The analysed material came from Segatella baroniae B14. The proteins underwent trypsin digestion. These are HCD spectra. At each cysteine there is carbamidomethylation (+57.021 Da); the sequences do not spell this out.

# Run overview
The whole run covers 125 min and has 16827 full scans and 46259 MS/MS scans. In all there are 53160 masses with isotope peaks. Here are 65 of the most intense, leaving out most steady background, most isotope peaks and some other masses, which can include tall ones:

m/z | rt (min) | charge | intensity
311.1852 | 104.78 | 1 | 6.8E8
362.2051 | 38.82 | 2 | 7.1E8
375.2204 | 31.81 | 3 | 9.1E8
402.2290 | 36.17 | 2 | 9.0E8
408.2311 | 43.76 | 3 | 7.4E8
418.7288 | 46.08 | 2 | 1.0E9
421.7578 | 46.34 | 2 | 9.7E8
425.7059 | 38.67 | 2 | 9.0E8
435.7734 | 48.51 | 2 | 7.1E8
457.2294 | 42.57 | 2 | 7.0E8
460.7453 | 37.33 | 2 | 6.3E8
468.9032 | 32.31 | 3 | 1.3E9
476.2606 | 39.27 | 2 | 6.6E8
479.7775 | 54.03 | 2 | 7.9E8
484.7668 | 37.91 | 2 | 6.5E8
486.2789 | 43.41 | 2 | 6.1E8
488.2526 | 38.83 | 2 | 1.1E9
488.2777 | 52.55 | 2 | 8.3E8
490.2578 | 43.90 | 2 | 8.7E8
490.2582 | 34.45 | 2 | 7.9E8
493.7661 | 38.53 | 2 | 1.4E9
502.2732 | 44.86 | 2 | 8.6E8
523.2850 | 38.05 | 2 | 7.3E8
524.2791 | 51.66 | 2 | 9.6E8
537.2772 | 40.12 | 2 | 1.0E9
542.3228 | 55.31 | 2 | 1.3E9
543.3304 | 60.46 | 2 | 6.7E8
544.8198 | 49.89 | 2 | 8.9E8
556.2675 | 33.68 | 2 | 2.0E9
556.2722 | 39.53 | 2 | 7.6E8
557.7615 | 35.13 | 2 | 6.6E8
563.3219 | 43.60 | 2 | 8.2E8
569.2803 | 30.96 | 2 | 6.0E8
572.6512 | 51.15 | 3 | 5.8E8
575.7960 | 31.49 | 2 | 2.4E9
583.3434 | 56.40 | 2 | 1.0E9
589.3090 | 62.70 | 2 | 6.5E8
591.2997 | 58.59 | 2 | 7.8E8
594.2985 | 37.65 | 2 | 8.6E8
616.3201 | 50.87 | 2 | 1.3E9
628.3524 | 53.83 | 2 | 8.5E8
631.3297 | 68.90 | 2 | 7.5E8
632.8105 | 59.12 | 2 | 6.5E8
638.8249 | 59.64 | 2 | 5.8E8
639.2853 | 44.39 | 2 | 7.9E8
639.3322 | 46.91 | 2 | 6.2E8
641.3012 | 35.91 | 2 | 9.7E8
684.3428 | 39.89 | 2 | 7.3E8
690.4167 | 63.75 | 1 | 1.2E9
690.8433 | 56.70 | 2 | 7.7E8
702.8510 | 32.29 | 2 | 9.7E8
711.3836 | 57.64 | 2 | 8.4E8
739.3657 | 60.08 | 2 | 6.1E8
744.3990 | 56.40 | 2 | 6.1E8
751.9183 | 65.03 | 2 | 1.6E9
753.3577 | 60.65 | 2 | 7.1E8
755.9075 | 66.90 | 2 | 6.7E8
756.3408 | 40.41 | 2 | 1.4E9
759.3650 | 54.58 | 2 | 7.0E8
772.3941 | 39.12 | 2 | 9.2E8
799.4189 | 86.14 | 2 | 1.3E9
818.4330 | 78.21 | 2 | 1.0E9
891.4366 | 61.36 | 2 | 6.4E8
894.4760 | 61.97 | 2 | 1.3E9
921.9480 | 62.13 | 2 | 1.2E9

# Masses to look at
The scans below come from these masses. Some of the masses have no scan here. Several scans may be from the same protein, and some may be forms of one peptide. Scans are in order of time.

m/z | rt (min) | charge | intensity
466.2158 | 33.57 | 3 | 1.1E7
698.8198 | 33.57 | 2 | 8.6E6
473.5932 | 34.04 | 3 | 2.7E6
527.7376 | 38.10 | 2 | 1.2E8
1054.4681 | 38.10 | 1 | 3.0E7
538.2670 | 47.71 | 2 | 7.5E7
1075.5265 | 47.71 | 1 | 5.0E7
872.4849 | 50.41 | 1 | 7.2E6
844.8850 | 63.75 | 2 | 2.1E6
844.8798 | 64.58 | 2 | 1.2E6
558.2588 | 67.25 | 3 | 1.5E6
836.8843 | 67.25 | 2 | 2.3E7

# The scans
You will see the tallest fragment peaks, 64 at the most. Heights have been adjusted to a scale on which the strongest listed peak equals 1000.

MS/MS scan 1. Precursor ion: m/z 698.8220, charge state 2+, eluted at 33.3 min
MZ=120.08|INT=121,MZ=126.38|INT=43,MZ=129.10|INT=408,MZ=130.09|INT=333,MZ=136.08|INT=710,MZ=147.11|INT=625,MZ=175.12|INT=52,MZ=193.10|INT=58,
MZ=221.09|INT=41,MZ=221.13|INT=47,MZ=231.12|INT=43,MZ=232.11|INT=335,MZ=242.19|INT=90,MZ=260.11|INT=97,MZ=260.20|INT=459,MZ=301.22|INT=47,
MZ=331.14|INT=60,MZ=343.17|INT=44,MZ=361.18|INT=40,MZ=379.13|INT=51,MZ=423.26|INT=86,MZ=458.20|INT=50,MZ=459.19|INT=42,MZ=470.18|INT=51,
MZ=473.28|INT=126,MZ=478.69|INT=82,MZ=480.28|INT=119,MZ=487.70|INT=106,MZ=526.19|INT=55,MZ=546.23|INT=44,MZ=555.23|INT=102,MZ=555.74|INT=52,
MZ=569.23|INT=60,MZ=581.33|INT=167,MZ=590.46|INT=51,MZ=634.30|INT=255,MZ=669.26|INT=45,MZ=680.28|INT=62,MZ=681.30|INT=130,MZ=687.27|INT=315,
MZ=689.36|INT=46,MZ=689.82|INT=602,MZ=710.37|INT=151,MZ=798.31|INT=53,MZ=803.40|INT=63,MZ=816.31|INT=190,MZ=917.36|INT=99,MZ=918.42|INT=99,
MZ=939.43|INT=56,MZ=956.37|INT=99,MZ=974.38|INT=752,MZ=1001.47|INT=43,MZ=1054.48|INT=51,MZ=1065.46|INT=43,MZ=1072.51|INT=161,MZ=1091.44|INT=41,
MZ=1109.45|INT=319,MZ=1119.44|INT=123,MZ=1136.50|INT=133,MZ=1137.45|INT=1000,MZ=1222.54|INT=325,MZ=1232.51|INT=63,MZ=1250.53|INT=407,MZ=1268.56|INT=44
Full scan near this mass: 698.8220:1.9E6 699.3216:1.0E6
Rank 1: EGRDNDETGYLK [firm]
From: TPR domain protein (PBR_1107, D8E017, Segatella baroniae)
Identified fragments: 147.11 y1, 260.20 y2, 423.26 y3, 480.28 y4, 581.33 y5, 710.37 y6, 1054.48 y9, 634.30 y11++, 343.17 b3, 458.20 b4, 687.27 b6, 816.31 b7, 917.36 b8, 459.19 b8++, 974.38 b9, 487.70 b9++, 1137.45 b10, 569.23 b10++, 1250.53 b11, 129.10 y1-H2O, 130.09 y1-NH3, 242.19 y2-H2O, 669.26 b6-H2O, 798.31 b7-H2O, 956.37 b9-H2O, 478.69 b9-H2O++, 1119.44 b10-H2O, 1109.45 a10, 1222.54 a11, 689.82 precursor-H2O++, 193.10 internal GY-CO, 221.09 internal GY, 136.08 immonium Y

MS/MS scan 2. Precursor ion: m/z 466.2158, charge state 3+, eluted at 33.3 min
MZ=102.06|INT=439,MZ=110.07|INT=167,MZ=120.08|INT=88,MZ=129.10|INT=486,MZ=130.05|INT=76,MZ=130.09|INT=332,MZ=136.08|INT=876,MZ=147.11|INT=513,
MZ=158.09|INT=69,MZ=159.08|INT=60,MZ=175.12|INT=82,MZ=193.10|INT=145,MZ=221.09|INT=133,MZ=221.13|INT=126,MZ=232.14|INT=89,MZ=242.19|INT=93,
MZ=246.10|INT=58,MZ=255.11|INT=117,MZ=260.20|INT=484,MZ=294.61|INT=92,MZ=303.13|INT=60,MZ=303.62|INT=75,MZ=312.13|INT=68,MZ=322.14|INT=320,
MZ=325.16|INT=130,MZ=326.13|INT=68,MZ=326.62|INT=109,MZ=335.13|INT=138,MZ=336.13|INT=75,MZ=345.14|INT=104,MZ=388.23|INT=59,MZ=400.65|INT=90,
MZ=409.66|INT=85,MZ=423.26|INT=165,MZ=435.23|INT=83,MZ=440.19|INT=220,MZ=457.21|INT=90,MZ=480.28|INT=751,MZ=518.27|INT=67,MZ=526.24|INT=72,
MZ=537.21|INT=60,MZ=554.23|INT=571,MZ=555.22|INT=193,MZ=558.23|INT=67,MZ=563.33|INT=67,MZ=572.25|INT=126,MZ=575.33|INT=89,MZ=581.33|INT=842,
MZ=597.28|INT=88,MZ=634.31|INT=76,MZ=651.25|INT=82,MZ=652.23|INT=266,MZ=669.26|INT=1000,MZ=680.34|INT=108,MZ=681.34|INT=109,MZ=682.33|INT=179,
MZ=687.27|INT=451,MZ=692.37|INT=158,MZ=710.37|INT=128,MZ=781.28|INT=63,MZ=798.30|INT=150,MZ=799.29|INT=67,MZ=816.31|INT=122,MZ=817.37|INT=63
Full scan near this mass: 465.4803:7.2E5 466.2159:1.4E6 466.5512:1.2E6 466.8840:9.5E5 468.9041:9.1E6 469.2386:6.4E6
Same neutral mass as scan 1, at another charge and at about the same time. Recurring here: scan 1's b6, b7, y1, y2, y3, y4, y5 and y6.
Rank 1: EGRDNDETGYLK [firm]
From: TPR domain protein (PBR_1107, D8E017, Segatella baroniae)
Identified fragments: 147.11 y1, 260.20 y2, 423.26 y3, 480.28 y4, 581.33 y5, 710.37 y6, 572.25 b5, 687.27 b6, 816.31 b7, 129.10 y1-H2O, 130.09 y1-NH3, 242.19 y2-H2O, 563.33 y5-H2O, 692.37 y6-H2O, 597.28 y10-NH3++, 325.16 b3-H2O, 440.19 b4-H2O, 221.09 b4-NH3++, 554.23 b5-H2O, 669.26 b6-H2O, 335.13 b6-H2O++, 798.30 b7-H2O, 799.29 b7-NH3, 102.06 a1, 159.08 a2, 322.14 internal TGY, 136.08 immonium Y

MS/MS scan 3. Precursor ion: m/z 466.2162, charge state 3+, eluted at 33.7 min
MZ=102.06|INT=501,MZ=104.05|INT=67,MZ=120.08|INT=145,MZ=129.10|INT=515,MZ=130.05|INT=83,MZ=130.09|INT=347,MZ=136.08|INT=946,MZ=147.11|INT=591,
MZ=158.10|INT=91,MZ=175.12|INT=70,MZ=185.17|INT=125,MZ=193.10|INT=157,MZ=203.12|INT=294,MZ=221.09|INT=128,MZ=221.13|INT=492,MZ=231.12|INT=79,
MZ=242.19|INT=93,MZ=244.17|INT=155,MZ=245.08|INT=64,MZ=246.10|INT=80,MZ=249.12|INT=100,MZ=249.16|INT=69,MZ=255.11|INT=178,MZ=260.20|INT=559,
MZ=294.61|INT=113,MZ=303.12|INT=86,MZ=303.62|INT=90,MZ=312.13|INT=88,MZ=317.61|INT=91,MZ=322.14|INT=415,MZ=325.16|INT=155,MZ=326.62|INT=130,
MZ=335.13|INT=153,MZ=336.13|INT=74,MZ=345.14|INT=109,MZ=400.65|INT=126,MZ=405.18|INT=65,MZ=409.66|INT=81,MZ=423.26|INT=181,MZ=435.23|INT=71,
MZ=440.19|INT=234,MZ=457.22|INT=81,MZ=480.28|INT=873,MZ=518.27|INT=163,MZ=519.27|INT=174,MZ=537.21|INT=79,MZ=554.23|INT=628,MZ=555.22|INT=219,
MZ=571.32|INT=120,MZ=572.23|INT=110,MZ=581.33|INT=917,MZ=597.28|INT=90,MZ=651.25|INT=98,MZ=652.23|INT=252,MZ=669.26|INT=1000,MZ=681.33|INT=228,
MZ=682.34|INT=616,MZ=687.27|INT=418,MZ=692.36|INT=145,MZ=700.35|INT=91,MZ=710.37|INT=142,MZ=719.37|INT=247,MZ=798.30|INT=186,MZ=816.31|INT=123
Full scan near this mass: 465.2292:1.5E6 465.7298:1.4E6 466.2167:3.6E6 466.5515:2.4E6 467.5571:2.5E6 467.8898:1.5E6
Same precursor as scan 2 and at about the same time. Shared peaks include that scan's b6, b7, y1, y2, y3, y4, y5 and y6.
Rank 1: EGRDNDETGYLK [firm]
From: TPR domain protein (PBR_1107, D8E017, Segatella baroniae)
Identified fragments: 147.11 y1, 260.20 y2, 423.26 y3, 480.28 y4, 581.33 y5, 710.37 y6, 687.27 b6, 816.31 b7, 129.10 y1-H2O, 130.09 y1-NH3, 242.19 y2-H2O, 692.36 y6-H2O, 597.28 y10-NH3++, 325.16 b3-H2O, 440.19 b4-H2O, 221.09 b4-NH3++, 554.23 b5-H2O, 669.26 b6-H2O, 335.13 b6-H2O++, 798.30 b7-H2O, 102.06 a1, 245.08 internal DE, 322.14 internal TGY, 435.23 internal TGYL, 136.08 immonium Y

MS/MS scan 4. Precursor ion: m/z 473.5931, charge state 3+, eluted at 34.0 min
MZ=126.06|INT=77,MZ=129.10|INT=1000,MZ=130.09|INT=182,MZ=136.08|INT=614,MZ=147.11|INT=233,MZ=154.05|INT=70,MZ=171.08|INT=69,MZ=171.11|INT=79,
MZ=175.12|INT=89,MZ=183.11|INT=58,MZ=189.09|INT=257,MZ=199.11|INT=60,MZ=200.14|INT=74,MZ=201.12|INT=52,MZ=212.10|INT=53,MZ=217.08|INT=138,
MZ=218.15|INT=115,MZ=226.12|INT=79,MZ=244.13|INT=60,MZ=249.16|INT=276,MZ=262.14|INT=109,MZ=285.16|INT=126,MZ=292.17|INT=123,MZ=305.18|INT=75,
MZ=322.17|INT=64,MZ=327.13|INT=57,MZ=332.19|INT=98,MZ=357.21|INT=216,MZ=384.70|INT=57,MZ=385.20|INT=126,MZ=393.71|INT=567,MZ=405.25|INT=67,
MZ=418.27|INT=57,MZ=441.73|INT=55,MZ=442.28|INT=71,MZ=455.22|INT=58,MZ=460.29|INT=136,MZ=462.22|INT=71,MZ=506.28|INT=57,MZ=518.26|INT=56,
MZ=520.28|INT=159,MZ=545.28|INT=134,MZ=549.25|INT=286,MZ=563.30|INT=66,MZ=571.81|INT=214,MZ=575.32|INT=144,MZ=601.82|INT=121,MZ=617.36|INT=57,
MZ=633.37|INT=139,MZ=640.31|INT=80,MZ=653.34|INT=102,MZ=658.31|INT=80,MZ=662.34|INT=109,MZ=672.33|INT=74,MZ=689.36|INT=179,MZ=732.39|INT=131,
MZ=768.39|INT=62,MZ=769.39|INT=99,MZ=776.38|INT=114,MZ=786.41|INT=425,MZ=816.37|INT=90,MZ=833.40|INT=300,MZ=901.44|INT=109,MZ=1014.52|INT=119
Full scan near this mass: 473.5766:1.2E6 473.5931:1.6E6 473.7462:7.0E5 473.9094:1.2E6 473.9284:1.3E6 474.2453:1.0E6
Rank 1: LYKLDPNDKNAK [firm]
From: TPR domain protein (PBR_1107, D8E017, Segatella baroniae)
Identified fragments: 147.11 y1, 218.15 y2, 332.19 y3, 460.29 y4, 575.32 y5, 689.36 y6, 786.41 y7, 393.71 y7++, 901.44 y8, 1014.52 y9, 571.81 y10++, 653.34 y11++, 405.25 b3, 633.37 b5, 129.10 y1-H2O, 130.09 y1-NH3, 200.14 y2-H2O, 201.12 y2-NH3, 672.33 y6-NH3, 769.39 y7-NH3, 384.70 y7-H2O++, 385.20 y7-NH3++, 563.30 y10-NH3++, 249.16 a2, 212.10 internal PN, 244.13 internal DK, 292.17 internal YK, 327.13 internal DPN, 357.21 internal KLD, 520.28 internal YKLD, 640.31 internal PNDKNA, 136.08 immonium Y
Probable co-eluting peptide: LGNLSAEDK, charge 2, m/z 473.75; its peaks: 171.11 b2, 262.14 y2, 285.16 b3, 462.22 y4, 549.25 y5, 662.34 y6, 776.38 y7, 833.40 y8

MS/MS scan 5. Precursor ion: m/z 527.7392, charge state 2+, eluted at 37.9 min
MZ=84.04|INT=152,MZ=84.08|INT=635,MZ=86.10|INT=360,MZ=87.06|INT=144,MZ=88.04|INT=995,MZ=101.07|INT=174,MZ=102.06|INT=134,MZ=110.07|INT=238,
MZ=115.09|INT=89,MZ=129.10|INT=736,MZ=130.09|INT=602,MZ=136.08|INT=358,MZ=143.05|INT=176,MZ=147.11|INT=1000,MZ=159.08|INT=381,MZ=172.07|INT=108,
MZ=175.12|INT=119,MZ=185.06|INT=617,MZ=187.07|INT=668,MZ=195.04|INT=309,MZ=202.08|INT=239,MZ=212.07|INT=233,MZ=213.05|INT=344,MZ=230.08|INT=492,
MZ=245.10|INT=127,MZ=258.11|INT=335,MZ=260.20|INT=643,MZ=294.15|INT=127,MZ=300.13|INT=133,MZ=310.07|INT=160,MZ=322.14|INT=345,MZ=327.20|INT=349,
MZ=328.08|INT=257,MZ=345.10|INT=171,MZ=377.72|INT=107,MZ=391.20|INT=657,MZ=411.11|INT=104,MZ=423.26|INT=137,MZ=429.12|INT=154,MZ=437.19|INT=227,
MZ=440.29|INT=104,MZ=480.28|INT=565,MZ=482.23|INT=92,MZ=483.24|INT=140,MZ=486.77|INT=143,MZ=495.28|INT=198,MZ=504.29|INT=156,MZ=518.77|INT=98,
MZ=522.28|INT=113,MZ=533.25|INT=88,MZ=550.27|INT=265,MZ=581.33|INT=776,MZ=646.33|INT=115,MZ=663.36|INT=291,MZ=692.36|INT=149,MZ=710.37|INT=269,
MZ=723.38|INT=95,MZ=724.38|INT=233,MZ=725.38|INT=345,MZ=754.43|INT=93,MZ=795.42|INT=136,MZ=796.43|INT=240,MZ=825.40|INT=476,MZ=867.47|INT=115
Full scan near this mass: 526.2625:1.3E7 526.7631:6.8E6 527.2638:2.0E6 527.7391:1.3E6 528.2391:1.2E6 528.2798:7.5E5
Compared with scan 2, the neutral mass is about 342.16 Da lighter. Recurring here: scan 2's y1, y2, y3, y4, y5 and y6. Shifted by that mass: that scan's b5 to 230.08 (b2 here), b6 to 345.10 (b3 here).
Rank 1: DNDETGYLK [firm]
From: TPR domain protein (PBR_1107, D8E017, Segatella baroniae)
Identified fragments: 147.11 y1, 260.20 y2, 423.26 y3, 480.28 y4, 581.33 y5, 710.37 y6, 825.40 y7, 230.08 b2, 345.10 b3, 129.10 y1-H2O, 130.09 y1-NH3, 692.36 y6-H2O, 212.07 b2-H2O, 213.05 b2-NH3, 328.08 b3-NH3, 88.04 a1, 202.08 a2, 159.08 internal TG, 322.14 internal TGY, 84.04 immonium E-H2O, 84.08 immonium K-NH3, 86.10 immonium L/I, 87.06 immonium N, 102.06 immonium E, 136.08 immonium Y

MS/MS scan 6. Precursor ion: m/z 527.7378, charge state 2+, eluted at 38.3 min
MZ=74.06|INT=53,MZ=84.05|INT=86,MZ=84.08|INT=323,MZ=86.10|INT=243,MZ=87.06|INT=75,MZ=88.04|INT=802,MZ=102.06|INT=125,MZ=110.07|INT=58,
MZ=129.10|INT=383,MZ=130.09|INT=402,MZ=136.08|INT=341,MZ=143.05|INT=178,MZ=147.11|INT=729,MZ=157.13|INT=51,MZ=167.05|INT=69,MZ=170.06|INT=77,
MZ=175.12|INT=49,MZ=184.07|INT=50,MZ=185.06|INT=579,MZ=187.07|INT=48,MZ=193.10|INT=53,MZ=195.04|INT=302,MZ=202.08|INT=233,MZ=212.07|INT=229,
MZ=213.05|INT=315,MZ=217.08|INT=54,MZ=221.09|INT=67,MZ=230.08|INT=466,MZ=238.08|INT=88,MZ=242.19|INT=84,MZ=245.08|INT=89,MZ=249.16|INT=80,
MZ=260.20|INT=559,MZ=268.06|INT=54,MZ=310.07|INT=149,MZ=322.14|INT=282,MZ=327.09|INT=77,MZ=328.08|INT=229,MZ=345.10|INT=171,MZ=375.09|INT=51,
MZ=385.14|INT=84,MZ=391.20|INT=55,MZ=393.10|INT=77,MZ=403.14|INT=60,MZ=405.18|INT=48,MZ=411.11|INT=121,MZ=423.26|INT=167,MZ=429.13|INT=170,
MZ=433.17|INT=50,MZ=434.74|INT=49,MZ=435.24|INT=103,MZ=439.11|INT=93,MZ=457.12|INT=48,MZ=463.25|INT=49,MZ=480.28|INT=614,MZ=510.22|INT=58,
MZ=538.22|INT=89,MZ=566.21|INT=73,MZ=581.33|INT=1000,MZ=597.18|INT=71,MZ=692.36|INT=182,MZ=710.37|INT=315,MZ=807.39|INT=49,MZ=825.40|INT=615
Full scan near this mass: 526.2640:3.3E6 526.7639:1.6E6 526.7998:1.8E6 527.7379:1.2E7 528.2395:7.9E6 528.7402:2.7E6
Same precursor as scan 5 and at about the same time. Shared peaks include that scan's b3, y1, y2, y3, y4, y5, y6 and y7.
Rank 1: DNDETGYLK [firm]
From: TPR domain protein (PBR_1107, D8E017, Segatella baroniae)
Identified fragments: 147.11 y1, 260.20 y2, 423.26 y3, 480.28 y4, 581.33 y5, 710.37 y6, 825.40 y7, 230.08 b2, 345.10 b3, 129.10 y1-H2O, 130.09 y1-NH3, 242.19 y2-H2O, 692.36 y6-H2O, 807.39 y7-H2O, 212.07 b2-H2O, 213.05 b2-NH3, 327.09 b3-H2O, 328.08 b3-NH3, 457.12 b4-NH3, 88.04 a1, 202.08 a2, 193.10 internal GY-CO, 217.08 internal DE-CO, 221.09 internal GY, 245.08 internal DE, 322.14 internal TGY, 403.14 internal DETG, 74.06 immonium T, 84.05 immonium E-H2O, 84.08 immonium K-NH3, 86.10 immonium L/I, 87.06 immonium N, 102.06 immonium E, 136.08 immonium Y

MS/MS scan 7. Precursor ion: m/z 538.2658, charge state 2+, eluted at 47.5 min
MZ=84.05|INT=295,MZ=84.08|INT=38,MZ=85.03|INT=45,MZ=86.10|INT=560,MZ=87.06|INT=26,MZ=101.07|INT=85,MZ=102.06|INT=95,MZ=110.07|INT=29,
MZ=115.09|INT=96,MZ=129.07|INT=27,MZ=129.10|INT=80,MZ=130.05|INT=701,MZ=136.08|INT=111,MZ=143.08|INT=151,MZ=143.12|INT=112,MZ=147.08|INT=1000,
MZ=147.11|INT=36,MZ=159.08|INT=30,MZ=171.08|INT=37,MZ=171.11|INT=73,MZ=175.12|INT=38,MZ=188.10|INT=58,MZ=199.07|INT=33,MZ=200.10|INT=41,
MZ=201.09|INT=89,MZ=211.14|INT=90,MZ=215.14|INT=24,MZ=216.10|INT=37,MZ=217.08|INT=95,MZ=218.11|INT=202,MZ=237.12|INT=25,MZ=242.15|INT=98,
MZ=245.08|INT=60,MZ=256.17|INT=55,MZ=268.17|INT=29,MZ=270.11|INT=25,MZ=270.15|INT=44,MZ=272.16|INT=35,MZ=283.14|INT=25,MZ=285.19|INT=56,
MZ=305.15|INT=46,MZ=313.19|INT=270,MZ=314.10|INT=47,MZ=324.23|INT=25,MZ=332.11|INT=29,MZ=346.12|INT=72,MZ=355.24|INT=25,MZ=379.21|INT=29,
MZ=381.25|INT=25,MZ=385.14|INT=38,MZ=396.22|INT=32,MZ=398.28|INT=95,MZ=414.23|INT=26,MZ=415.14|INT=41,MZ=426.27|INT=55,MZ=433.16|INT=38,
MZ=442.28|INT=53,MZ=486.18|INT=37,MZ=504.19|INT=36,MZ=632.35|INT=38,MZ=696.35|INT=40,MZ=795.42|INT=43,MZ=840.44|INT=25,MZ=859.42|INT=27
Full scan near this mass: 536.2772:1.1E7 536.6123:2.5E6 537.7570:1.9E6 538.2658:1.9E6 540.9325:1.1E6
Rank 1: AALGITDESAQ [firm]
From: TPR domain protein (PBR_1107, D8E017, Segatella baroniae)
Identified fragments: 147.08 y1, 218.11 y2, 305.15 y3, 143.08 b2, 256.17 b3, 313.19 b4, 426.27 b5, 129.07 y1-H2O, 130.05 y1-NH3, 200.10 y2-H2O, 201.09 y2-NH3, 115.09 a2, 285.19 a4, 398.28 a5, 143.12 internal LG-CO, 159.08 internal SA, 171.11 internal LG, 199.07 internal TD-H2O, 215.14 internal IT, 217.08 internal TD, 242.15 internal ALG, 245.08 internal DE, 272.16 internal GIT, 314.10 internal DES-H2O, 332.11 internal DES, 346.12 internal TDE, 355.24 internal ALGI, 433.16 internal TDES, 84.05 immonium E-H2O, 86.10 immonium L/I, 101.07 immonium Q, 102.06 immonium E

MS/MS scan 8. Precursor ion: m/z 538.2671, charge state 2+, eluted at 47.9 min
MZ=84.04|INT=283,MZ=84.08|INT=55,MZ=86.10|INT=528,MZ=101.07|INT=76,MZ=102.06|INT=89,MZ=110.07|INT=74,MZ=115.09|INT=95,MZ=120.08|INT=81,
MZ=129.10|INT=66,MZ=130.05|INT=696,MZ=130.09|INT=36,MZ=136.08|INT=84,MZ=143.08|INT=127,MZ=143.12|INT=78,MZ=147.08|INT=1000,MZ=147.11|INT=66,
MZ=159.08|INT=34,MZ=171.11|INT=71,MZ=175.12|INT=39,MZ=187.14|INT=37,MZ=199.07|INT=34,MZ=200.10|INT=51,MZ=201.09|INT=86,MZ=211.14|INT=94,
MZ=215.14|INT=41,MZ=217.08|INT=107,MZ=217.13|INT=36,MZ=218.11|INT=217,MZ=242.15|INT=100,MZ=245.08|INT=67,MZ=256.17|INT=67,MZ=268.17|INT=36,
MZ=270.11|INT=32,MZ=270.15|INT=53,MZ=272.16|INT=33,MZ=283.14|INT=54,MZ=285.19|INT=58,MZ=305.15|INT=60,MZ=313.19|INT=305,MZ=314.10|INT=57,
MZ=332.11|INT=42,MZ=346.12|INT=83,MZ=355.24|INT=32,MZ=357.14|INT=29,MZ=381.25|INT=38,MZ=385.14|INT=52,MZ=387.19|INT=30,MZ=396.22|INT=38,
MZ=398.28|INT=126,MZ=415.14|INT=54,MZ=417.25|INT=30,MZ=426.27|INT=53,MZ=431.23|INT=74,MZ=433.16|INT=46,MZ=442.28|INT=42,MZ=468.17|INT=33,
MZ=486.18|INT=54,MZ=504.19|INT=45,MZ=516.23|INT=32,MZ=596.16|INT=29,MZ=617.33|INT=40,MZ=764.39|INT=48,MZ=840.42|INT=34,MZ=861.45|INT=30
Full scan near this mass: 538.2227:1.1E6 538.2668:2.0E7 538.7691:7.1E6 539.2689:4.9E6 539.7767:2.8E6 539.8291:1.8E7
Same precursor as scan 7 and at about the same time. Recurring here: scan 7's b2, b3, b4, b5, y1, y2 and y3.
Rank 1: AALGITDESAQ [firm]
From: TPR domain protein (PBR_1107, D8E017, Segatella baroniae)
Identified fragments: 147.08 y1, 218.11 y2, 305.15 y3, 143.08 b2, 256.17 b3, 313.19 b4, 426.27 b5, 130.05 y1-NH3, 200.10 y2-H2O, 201.09 y2-NH3, 115.09 a2, 285.19 a4, 398.28 a5, 143.12 internal LG-CO, 159.08 internal SA, 171.11 internal LG, 187.14 internal IT-CO, 199.07 internal TD-H2O, 215.14 internal IT, 217.08 internal TD, 242.15 internal ALG, 245.08 internal DE, 272.16 internal GIT, 314.10 internal DES-H2O, 332.11 internal DES, 346.12 internal TDE, 355.24 internal ALGI, 433.16 internal TDES, 84.04 immonium E-H2O, 86.10 immonium L/I, 101.07 immonium Q, 102.06 immonium E

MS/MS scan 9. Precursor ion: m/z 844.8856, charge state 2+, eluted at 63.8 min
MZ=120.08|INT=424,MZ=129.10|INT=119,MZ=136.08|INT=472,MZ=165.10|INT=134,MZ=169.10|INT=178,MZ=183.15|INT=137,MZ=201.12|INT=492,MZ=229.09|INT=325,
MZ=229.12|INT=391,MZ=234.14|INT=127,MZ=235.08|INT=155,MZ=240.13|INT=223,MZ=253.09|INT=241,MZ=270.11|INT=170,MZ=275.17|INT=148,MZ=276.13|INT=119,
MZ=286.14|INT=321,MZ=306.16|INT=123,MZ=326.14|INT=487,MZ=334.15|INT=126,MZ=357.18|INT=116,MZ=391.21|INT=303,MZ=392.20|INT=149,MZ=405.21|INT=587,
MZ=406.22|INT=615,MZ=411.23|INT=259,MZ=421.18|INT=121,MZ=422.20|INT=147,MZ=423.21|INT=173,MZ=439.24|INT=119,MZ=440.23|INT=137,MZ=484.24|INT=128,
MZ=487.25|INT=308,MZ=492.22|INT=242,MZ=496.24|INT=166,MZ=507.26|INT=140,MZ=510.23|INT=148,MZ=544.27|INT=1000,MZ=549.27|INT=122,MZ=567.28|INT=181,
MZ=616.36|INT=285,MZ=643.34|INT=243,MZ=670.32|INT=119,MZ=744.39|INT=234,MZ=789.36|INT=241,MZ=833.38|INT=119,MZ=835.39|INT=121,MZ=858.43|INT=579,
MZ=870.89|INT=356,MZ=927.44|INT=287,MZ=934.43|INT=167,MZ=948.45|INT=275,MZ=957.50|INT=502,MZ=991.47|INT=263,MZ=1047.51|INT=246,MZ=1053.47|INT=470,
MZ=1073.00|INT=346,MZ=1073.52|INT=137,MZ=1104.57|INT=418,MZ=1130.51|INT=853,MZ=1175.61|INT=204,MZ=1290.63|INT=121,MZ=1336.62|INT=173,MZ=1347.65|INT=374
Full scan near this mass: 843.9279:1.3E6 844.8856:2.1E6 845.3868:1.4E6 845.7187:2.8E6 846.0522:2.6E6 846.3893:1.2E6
Rank 1: SAYSNIGYYYW(+15.99)GTK [speculative]
From: TPR domain protein (PBR_1107, D8E017, Segatella baroniae), if the peptide is right
Identified fragments: 507.26 y4, 670.32 y5, 833.38 y6, 1053.47 y8, 129.10 y1-H2O, 136.08 immonium Y

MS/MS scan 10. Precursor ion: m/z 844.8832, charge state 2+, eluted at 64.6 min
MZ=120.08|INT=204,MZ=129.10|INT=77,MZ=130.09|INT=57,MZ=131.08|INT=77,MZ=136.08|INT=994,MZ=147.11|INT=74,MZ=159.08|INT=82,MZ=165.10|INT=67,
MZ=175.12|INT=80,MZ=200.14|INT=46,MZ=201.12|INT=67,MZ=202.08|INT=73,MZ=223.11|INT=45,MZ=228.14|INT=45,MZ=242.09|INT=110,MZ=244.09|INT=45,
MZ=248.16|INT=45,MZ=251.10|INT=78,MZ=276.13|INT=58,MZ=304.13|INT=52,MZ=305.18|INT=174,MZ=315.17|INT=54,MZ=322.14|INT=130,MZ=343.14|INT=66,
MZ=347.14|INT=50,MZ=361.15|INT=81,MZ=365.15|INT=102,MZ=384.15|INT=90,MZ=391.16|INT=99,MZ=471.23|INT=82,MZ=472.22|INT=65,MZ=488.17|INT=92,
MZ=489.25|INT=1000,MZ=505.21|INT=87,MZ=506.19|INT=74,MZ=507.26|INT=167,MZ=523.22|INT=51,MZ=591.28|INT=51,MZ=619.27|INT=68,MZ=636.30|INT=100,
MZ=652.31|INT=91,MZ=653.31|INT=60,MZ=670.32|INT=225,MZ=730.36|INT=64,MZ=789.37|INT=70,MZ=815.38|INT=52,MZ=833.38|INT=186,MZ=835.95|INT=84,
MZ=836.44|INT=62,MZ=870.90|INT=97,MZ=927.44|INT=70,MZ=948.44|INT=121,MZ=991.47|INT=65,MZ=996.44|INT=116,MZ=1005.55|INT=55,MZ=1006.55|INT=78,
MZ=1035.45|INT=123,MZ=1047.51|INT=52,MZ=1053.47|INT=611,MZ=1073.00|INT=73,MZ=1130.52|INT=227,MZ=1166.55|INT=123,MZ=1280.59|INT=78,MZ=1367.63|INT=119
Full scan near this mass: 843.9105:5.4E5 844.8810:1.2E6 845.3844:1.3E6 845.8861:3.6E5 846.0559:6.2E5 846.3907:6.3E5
Rank 1: SAYSNIGYYYW(+15.99)GTK [good]
From: TPR domain protein (PBR_1107, D8E017, Segatella baroniae)
Identified fragments: 147.11 y1, 248.16 y2, 305.18 y3, 507.26 y4, 670.32 y5, 833.38 y6, 996.44 y7, 1053.47 y8, 1166.55 y9, 1280.59 y10, 1367.63 y11, 159.08 b2, 322.14 b3, 636.30 b6, 129.10 y1-H2O, 130.09 y1-NH3, 489.25 y4-H2O, 652.31 y5-H2O, 815.38 y6-H2O, 1035.45 y8-H2O, 304.13 b3-H2O, 391.16 b4-H2O, 505.21 b5-H2O, 506.19 b5-NH3, 619.27 b6-NH3, 131.08 a2, 200.14 internal NI-CO, 202.08 internal SN, 223.11 internal YS-CO, 228.14 internal NI, 251.10 internal YS, 315.17 internal SNI, 347.14 internal YSN-H2O, 361.15 internal W(+15.99)GT, 365.15 internal YSN, 384.15 internal GYY, 136.08 immonium Y

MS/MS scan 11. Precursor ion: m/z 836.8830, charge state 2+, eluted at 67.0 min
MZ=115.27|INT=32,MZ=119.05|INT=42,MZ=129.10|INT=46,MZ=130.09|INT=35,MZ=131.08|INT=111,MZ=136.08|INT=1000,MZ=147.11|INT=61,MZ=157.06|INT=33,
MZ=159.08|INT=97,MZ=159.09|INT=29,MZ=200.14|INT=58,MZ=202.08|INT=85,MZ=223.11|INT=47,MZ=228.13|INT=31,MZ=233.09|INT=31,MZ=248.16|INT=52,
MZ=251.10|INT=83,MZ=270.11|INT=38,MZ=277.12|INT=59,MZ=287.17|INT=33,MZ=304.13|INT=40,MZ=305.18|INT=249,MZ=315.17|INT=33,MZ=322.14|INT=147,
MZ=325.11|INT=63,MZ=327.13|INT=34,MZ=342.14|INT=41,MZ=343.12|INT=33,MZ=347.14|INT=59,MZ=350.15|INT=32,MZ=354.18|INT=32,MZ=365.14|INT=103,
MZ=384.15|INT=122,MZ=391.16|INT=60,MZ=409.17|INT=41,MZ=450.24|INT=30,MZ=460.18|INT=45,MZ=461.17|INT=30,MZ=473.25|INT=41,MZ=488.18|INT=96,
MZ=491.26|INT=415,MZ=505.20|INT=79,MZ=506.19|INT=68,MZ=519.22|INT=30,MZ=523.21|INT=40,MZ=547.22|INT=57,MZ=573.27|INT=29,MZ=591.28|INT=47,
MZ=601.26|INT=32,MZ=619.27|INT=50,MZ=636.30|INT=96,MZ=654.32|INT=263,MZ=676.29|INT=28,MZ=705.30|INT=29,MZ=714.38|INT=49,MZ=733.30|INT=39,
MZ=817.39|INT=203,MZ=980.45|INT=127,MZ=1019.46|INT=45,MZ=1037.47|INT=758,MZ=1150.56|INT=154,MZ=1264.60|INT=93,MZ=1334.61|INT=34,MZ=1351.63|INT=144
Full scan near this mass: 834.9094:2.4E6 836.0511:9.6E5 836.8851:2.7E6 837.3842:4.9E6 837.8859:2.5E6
Against scan 10, this peptide measures about 16.00 Da lighter. Recurring here: that scan's b2, b3, b6, y1, y2 and y3. Moved by the same mass: that scan's y4 to 491.26, y5 to 654.32, y6 to 817.39, y7 to 980.45, y8 to 1037.47.
Rank 1: SAYSNIGYYYWGTK [firm]
From: TPR domain protein (PBR_1107, D8E017, Segatella baroniae)
Identified fragments: 147.11 y1, 248.16 y2, 305.18 y3, 491.26 y4, 654.32 y5, 817.39 y6, 980.45 y7, 1037.47 y8, 1150.56 y9, 1264.60 y10, 1351.63 y11, 159.08 b2, 322.14 b3, 409.17 b4, 523.21 b5, 636.30 b6, 129.10 y1-H2O, 130.09 y1-NH3, 287.17 y3-H2O, 473.25 y4-H2O, 1334.61 y11-NH3, 304.13 b3-H2O, 391.16 b4-H2O, 505.20 b5-H2O, 506.19 b5-NH3, 619.27 b6-NH3, 676.29 b7-NH3, 131.08 a2, 200.14 internal NI-CO, 202.08 internal SN, 223.11 internal YS-CO, 228.13 internal NI, 233.09 internal YS-H2O, 251.10 internal YS, 315.17 internal SNI, 327.13 internal YY, 347.14 internal YSN-H2O, 350.15 internal YW, 365.14 internal YSN, 384.15 internal GYY, 547.22 internal GYYY, 136.08 immonium Y, 159.09 immonium W

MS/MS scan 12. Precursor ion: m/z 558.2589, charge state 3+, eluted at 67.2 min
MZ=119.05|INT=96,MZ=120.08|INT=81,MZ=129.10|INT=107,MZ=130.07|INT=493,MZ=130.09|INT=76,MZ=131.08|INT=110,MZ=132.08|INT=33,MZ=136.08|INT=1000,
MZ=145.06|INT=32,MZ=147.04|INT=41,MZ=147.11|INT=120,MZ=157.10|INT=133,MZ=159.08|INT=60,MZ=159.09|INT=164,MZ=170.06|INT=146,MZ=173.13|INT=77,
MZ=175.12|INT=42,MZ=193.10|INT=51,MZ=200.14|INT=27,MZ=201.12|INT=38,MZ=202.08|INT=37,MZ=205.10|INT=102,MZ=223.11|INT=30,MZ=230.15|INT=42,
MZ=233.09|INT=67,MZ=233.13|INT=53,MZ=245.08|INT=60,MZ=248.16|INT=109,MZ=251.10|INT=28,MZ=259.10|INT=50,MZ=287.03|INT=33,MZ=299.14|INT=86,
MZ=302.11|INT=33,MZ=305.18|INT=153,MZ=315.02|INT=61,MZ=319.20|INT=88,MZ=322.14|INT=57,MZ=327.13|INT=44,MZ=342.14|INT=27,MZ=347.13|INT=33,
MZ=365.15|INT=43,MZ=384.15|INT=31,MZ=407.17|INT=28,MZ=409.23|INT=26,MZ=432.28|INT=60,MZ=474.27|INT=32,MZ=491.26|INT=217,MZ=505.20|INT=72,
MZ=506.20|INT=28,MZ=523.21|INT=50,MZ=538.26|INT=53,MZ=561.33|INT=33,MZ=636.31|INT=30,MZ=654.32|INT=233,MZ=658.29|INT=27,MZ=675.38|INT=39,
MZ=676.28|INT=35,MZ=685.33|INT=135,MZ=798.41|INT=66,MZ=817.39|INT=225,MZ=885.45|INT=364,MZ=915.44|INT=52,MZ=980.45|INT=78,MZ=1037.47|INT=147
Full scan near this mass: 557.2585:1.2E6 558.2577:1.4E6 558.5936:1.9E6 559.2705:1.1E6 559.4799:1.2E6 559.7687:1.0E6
The same neutral mass as scan 11, in a different charge state and at about the same time. Recurring here: scan 11's y1, y2, y3, y4, y5, y6, y7 and y8.
Rank 1: SAYSNIGYYYWGTK [firm]
From: TPR domain protein (PBR_1107, D8E017, Segatella baroniae)
Identified fragments: 147.11 y1, 248.16 y2, 305.18 y3, 491.26 y4, 654.32 y5, 817.39 y6, 980.45 y7, 1037.47 y8, 159.08 b2, 322.14 b3, 523.21 b5, 129.10 y1-H2O, 130.09 y1-NH3, 230.15 y2-H2O, 505.20 b5-H2O, 131.08 a2, 202.08 internal SN, 223.11 internal YS-CO, 233.09 internal YS-H2O, 251.10 internal YS, 299.14 internal YY-CO, 327.13 internal YY, 347.13 internal YSN-H2O, 365.15 internal YSN, 384.15 internal GYY, 407.17 internal YWG, 676.28 internal YYYW, 136.08 immonium Y, 159.09 immonium W

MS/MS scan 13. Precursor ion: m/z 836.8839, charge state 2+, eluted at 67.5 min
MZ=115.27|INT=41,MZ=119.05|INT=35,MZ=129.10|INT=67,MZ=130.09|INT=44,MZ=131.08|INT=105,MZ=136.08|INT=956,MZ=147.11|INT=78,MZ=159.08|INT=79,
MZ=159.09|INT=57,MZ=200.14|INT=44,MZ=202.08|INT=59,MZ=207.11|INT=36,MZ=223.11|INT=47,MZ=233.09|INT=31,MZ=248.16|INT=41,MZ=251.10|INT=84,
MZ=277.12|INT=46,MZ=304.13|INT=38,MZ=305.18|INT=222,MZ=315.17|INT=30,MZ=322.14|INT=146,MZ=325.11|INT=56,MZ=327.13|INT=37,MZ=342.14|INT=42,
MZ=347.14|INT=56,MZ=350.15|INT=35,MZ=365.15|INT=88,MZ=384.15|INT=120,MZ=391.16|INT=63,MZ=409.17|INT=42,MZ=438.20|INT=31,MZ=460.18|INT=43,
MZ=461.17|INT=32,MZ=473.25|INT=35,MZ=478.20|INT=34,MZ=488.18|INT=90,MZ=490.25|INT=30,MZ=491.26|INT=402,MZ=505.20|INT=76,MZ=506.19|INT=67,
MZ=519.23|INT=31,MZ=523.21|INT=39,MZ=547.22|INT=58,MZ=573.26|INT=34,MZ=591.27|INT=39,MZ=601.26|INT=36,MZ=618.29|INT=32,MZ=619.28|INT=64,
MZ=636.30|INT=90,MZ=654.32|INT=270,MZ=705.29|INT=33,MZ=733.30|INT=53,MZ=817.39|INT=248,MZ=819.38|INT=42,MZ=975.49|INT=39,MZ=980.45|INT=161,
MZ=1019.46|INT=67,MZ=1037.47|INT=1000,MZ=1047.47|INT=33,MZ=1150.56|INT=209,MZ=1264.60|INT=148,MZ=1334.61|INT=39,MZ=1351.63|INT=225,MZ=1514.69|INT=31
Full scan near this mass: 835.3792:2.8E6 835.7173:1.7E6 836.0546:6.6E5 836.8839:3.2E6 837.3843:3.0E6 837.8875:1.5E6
The same neutral mass as scan 12, in a different charge state and at about the same time. Recurring here: scan 12's y1, y2, y3, y4, y5, y6, y7 and y8.
Rank 1: SAYSNIGYYYWGTK [firm]
From: TPR domain protein (PBR_1107, D8E017, Segatella baroniae)
Identified fragments: 147.11 y1, 248.16 y2, 305.18 y3, 491.26 y4, 654.32 y5, 817.39 y6, 980.45 y7, 1037.47 y8, 1150.56 y9, 1264.60 y10, 1351.63 y11, 1514.69 y12, 159.08 b2, 322.14 b3, 409.17 b4, 523.21 b5, 636.30 b6, 129.10 y1-H2O, 130.09 y1-NH3, 473.25 y4-H2O, 1334.61 y11-NH3, 304.13 b3-H2O, 391.16 b4-H2O, 505.20 b5-H2O, 506.19 b5-NH3, 618.29 b6-H2O, 619.28 b6-NH3, 131.08 a2, 202.08 internal SN, 223.11 internal YS-CO, 233.09 internal YS-H2O, 251.10 internal YS, 315.17 internal SNI, 327.13 internal YY, 347.14 internal YSN-H2O, 350.15 internal YW, 365.15 internal YSN, 384.15 internal GYY, 547.22 internal GYYY, 136.08 immonium Y, 159.09 immonium W

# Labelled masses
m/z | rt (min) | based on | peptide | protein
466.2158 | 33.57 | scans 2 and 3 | EGRDNDETGYLK | TPR domain protein (D8E017)
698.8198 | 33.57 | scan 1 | EGRDNDETGYLK | TPR domain protein (D8E017)
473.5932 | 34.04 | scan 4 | LYKLDPNDKNAK | TPR domain protein (D8E017)
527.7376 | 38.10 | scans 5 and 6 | DNDETGYLK | TPR domain protein (D8E017)
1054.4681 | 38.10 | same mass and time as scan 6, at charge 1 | DNDETGYLK | TPR domain protein (D8E017)
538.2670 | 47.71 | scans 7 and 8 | AALGITDESAQ | TPR domain protein (D8E017)
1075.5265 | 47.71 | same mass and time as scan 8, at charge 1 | AALGITDESAQ | TPR domain protein (D8E017)
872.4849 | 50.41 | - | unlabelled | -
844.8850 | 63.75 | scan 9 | SAYSNIGYYYW(+15.99)GTK (only a guess) | TPR domain protein (D8E017), if the peptide is right
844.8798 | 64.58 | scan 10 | SAYSNIGYYYW(+15.99)GTK | TPR domain protein (D8E017)
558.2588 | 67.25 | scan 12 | SAYSNIGYYYWGTK | TPR domain protein (D8E017)
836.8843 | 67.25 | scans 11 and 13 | SAYSNIGYYYWGTK | TPR domain protein (D8E017)

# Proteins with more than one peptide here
- Scans 1, 2, 3, 4, 5, 6, 7, 8, 10, 11, 12 and 13: 5 peptides of TPR domain protein (PBR_1107, D8E017, Segatella baroniae). These scans cover residues 406-431 and 444-466 of its 466 residues. Scan 9 may belong here too.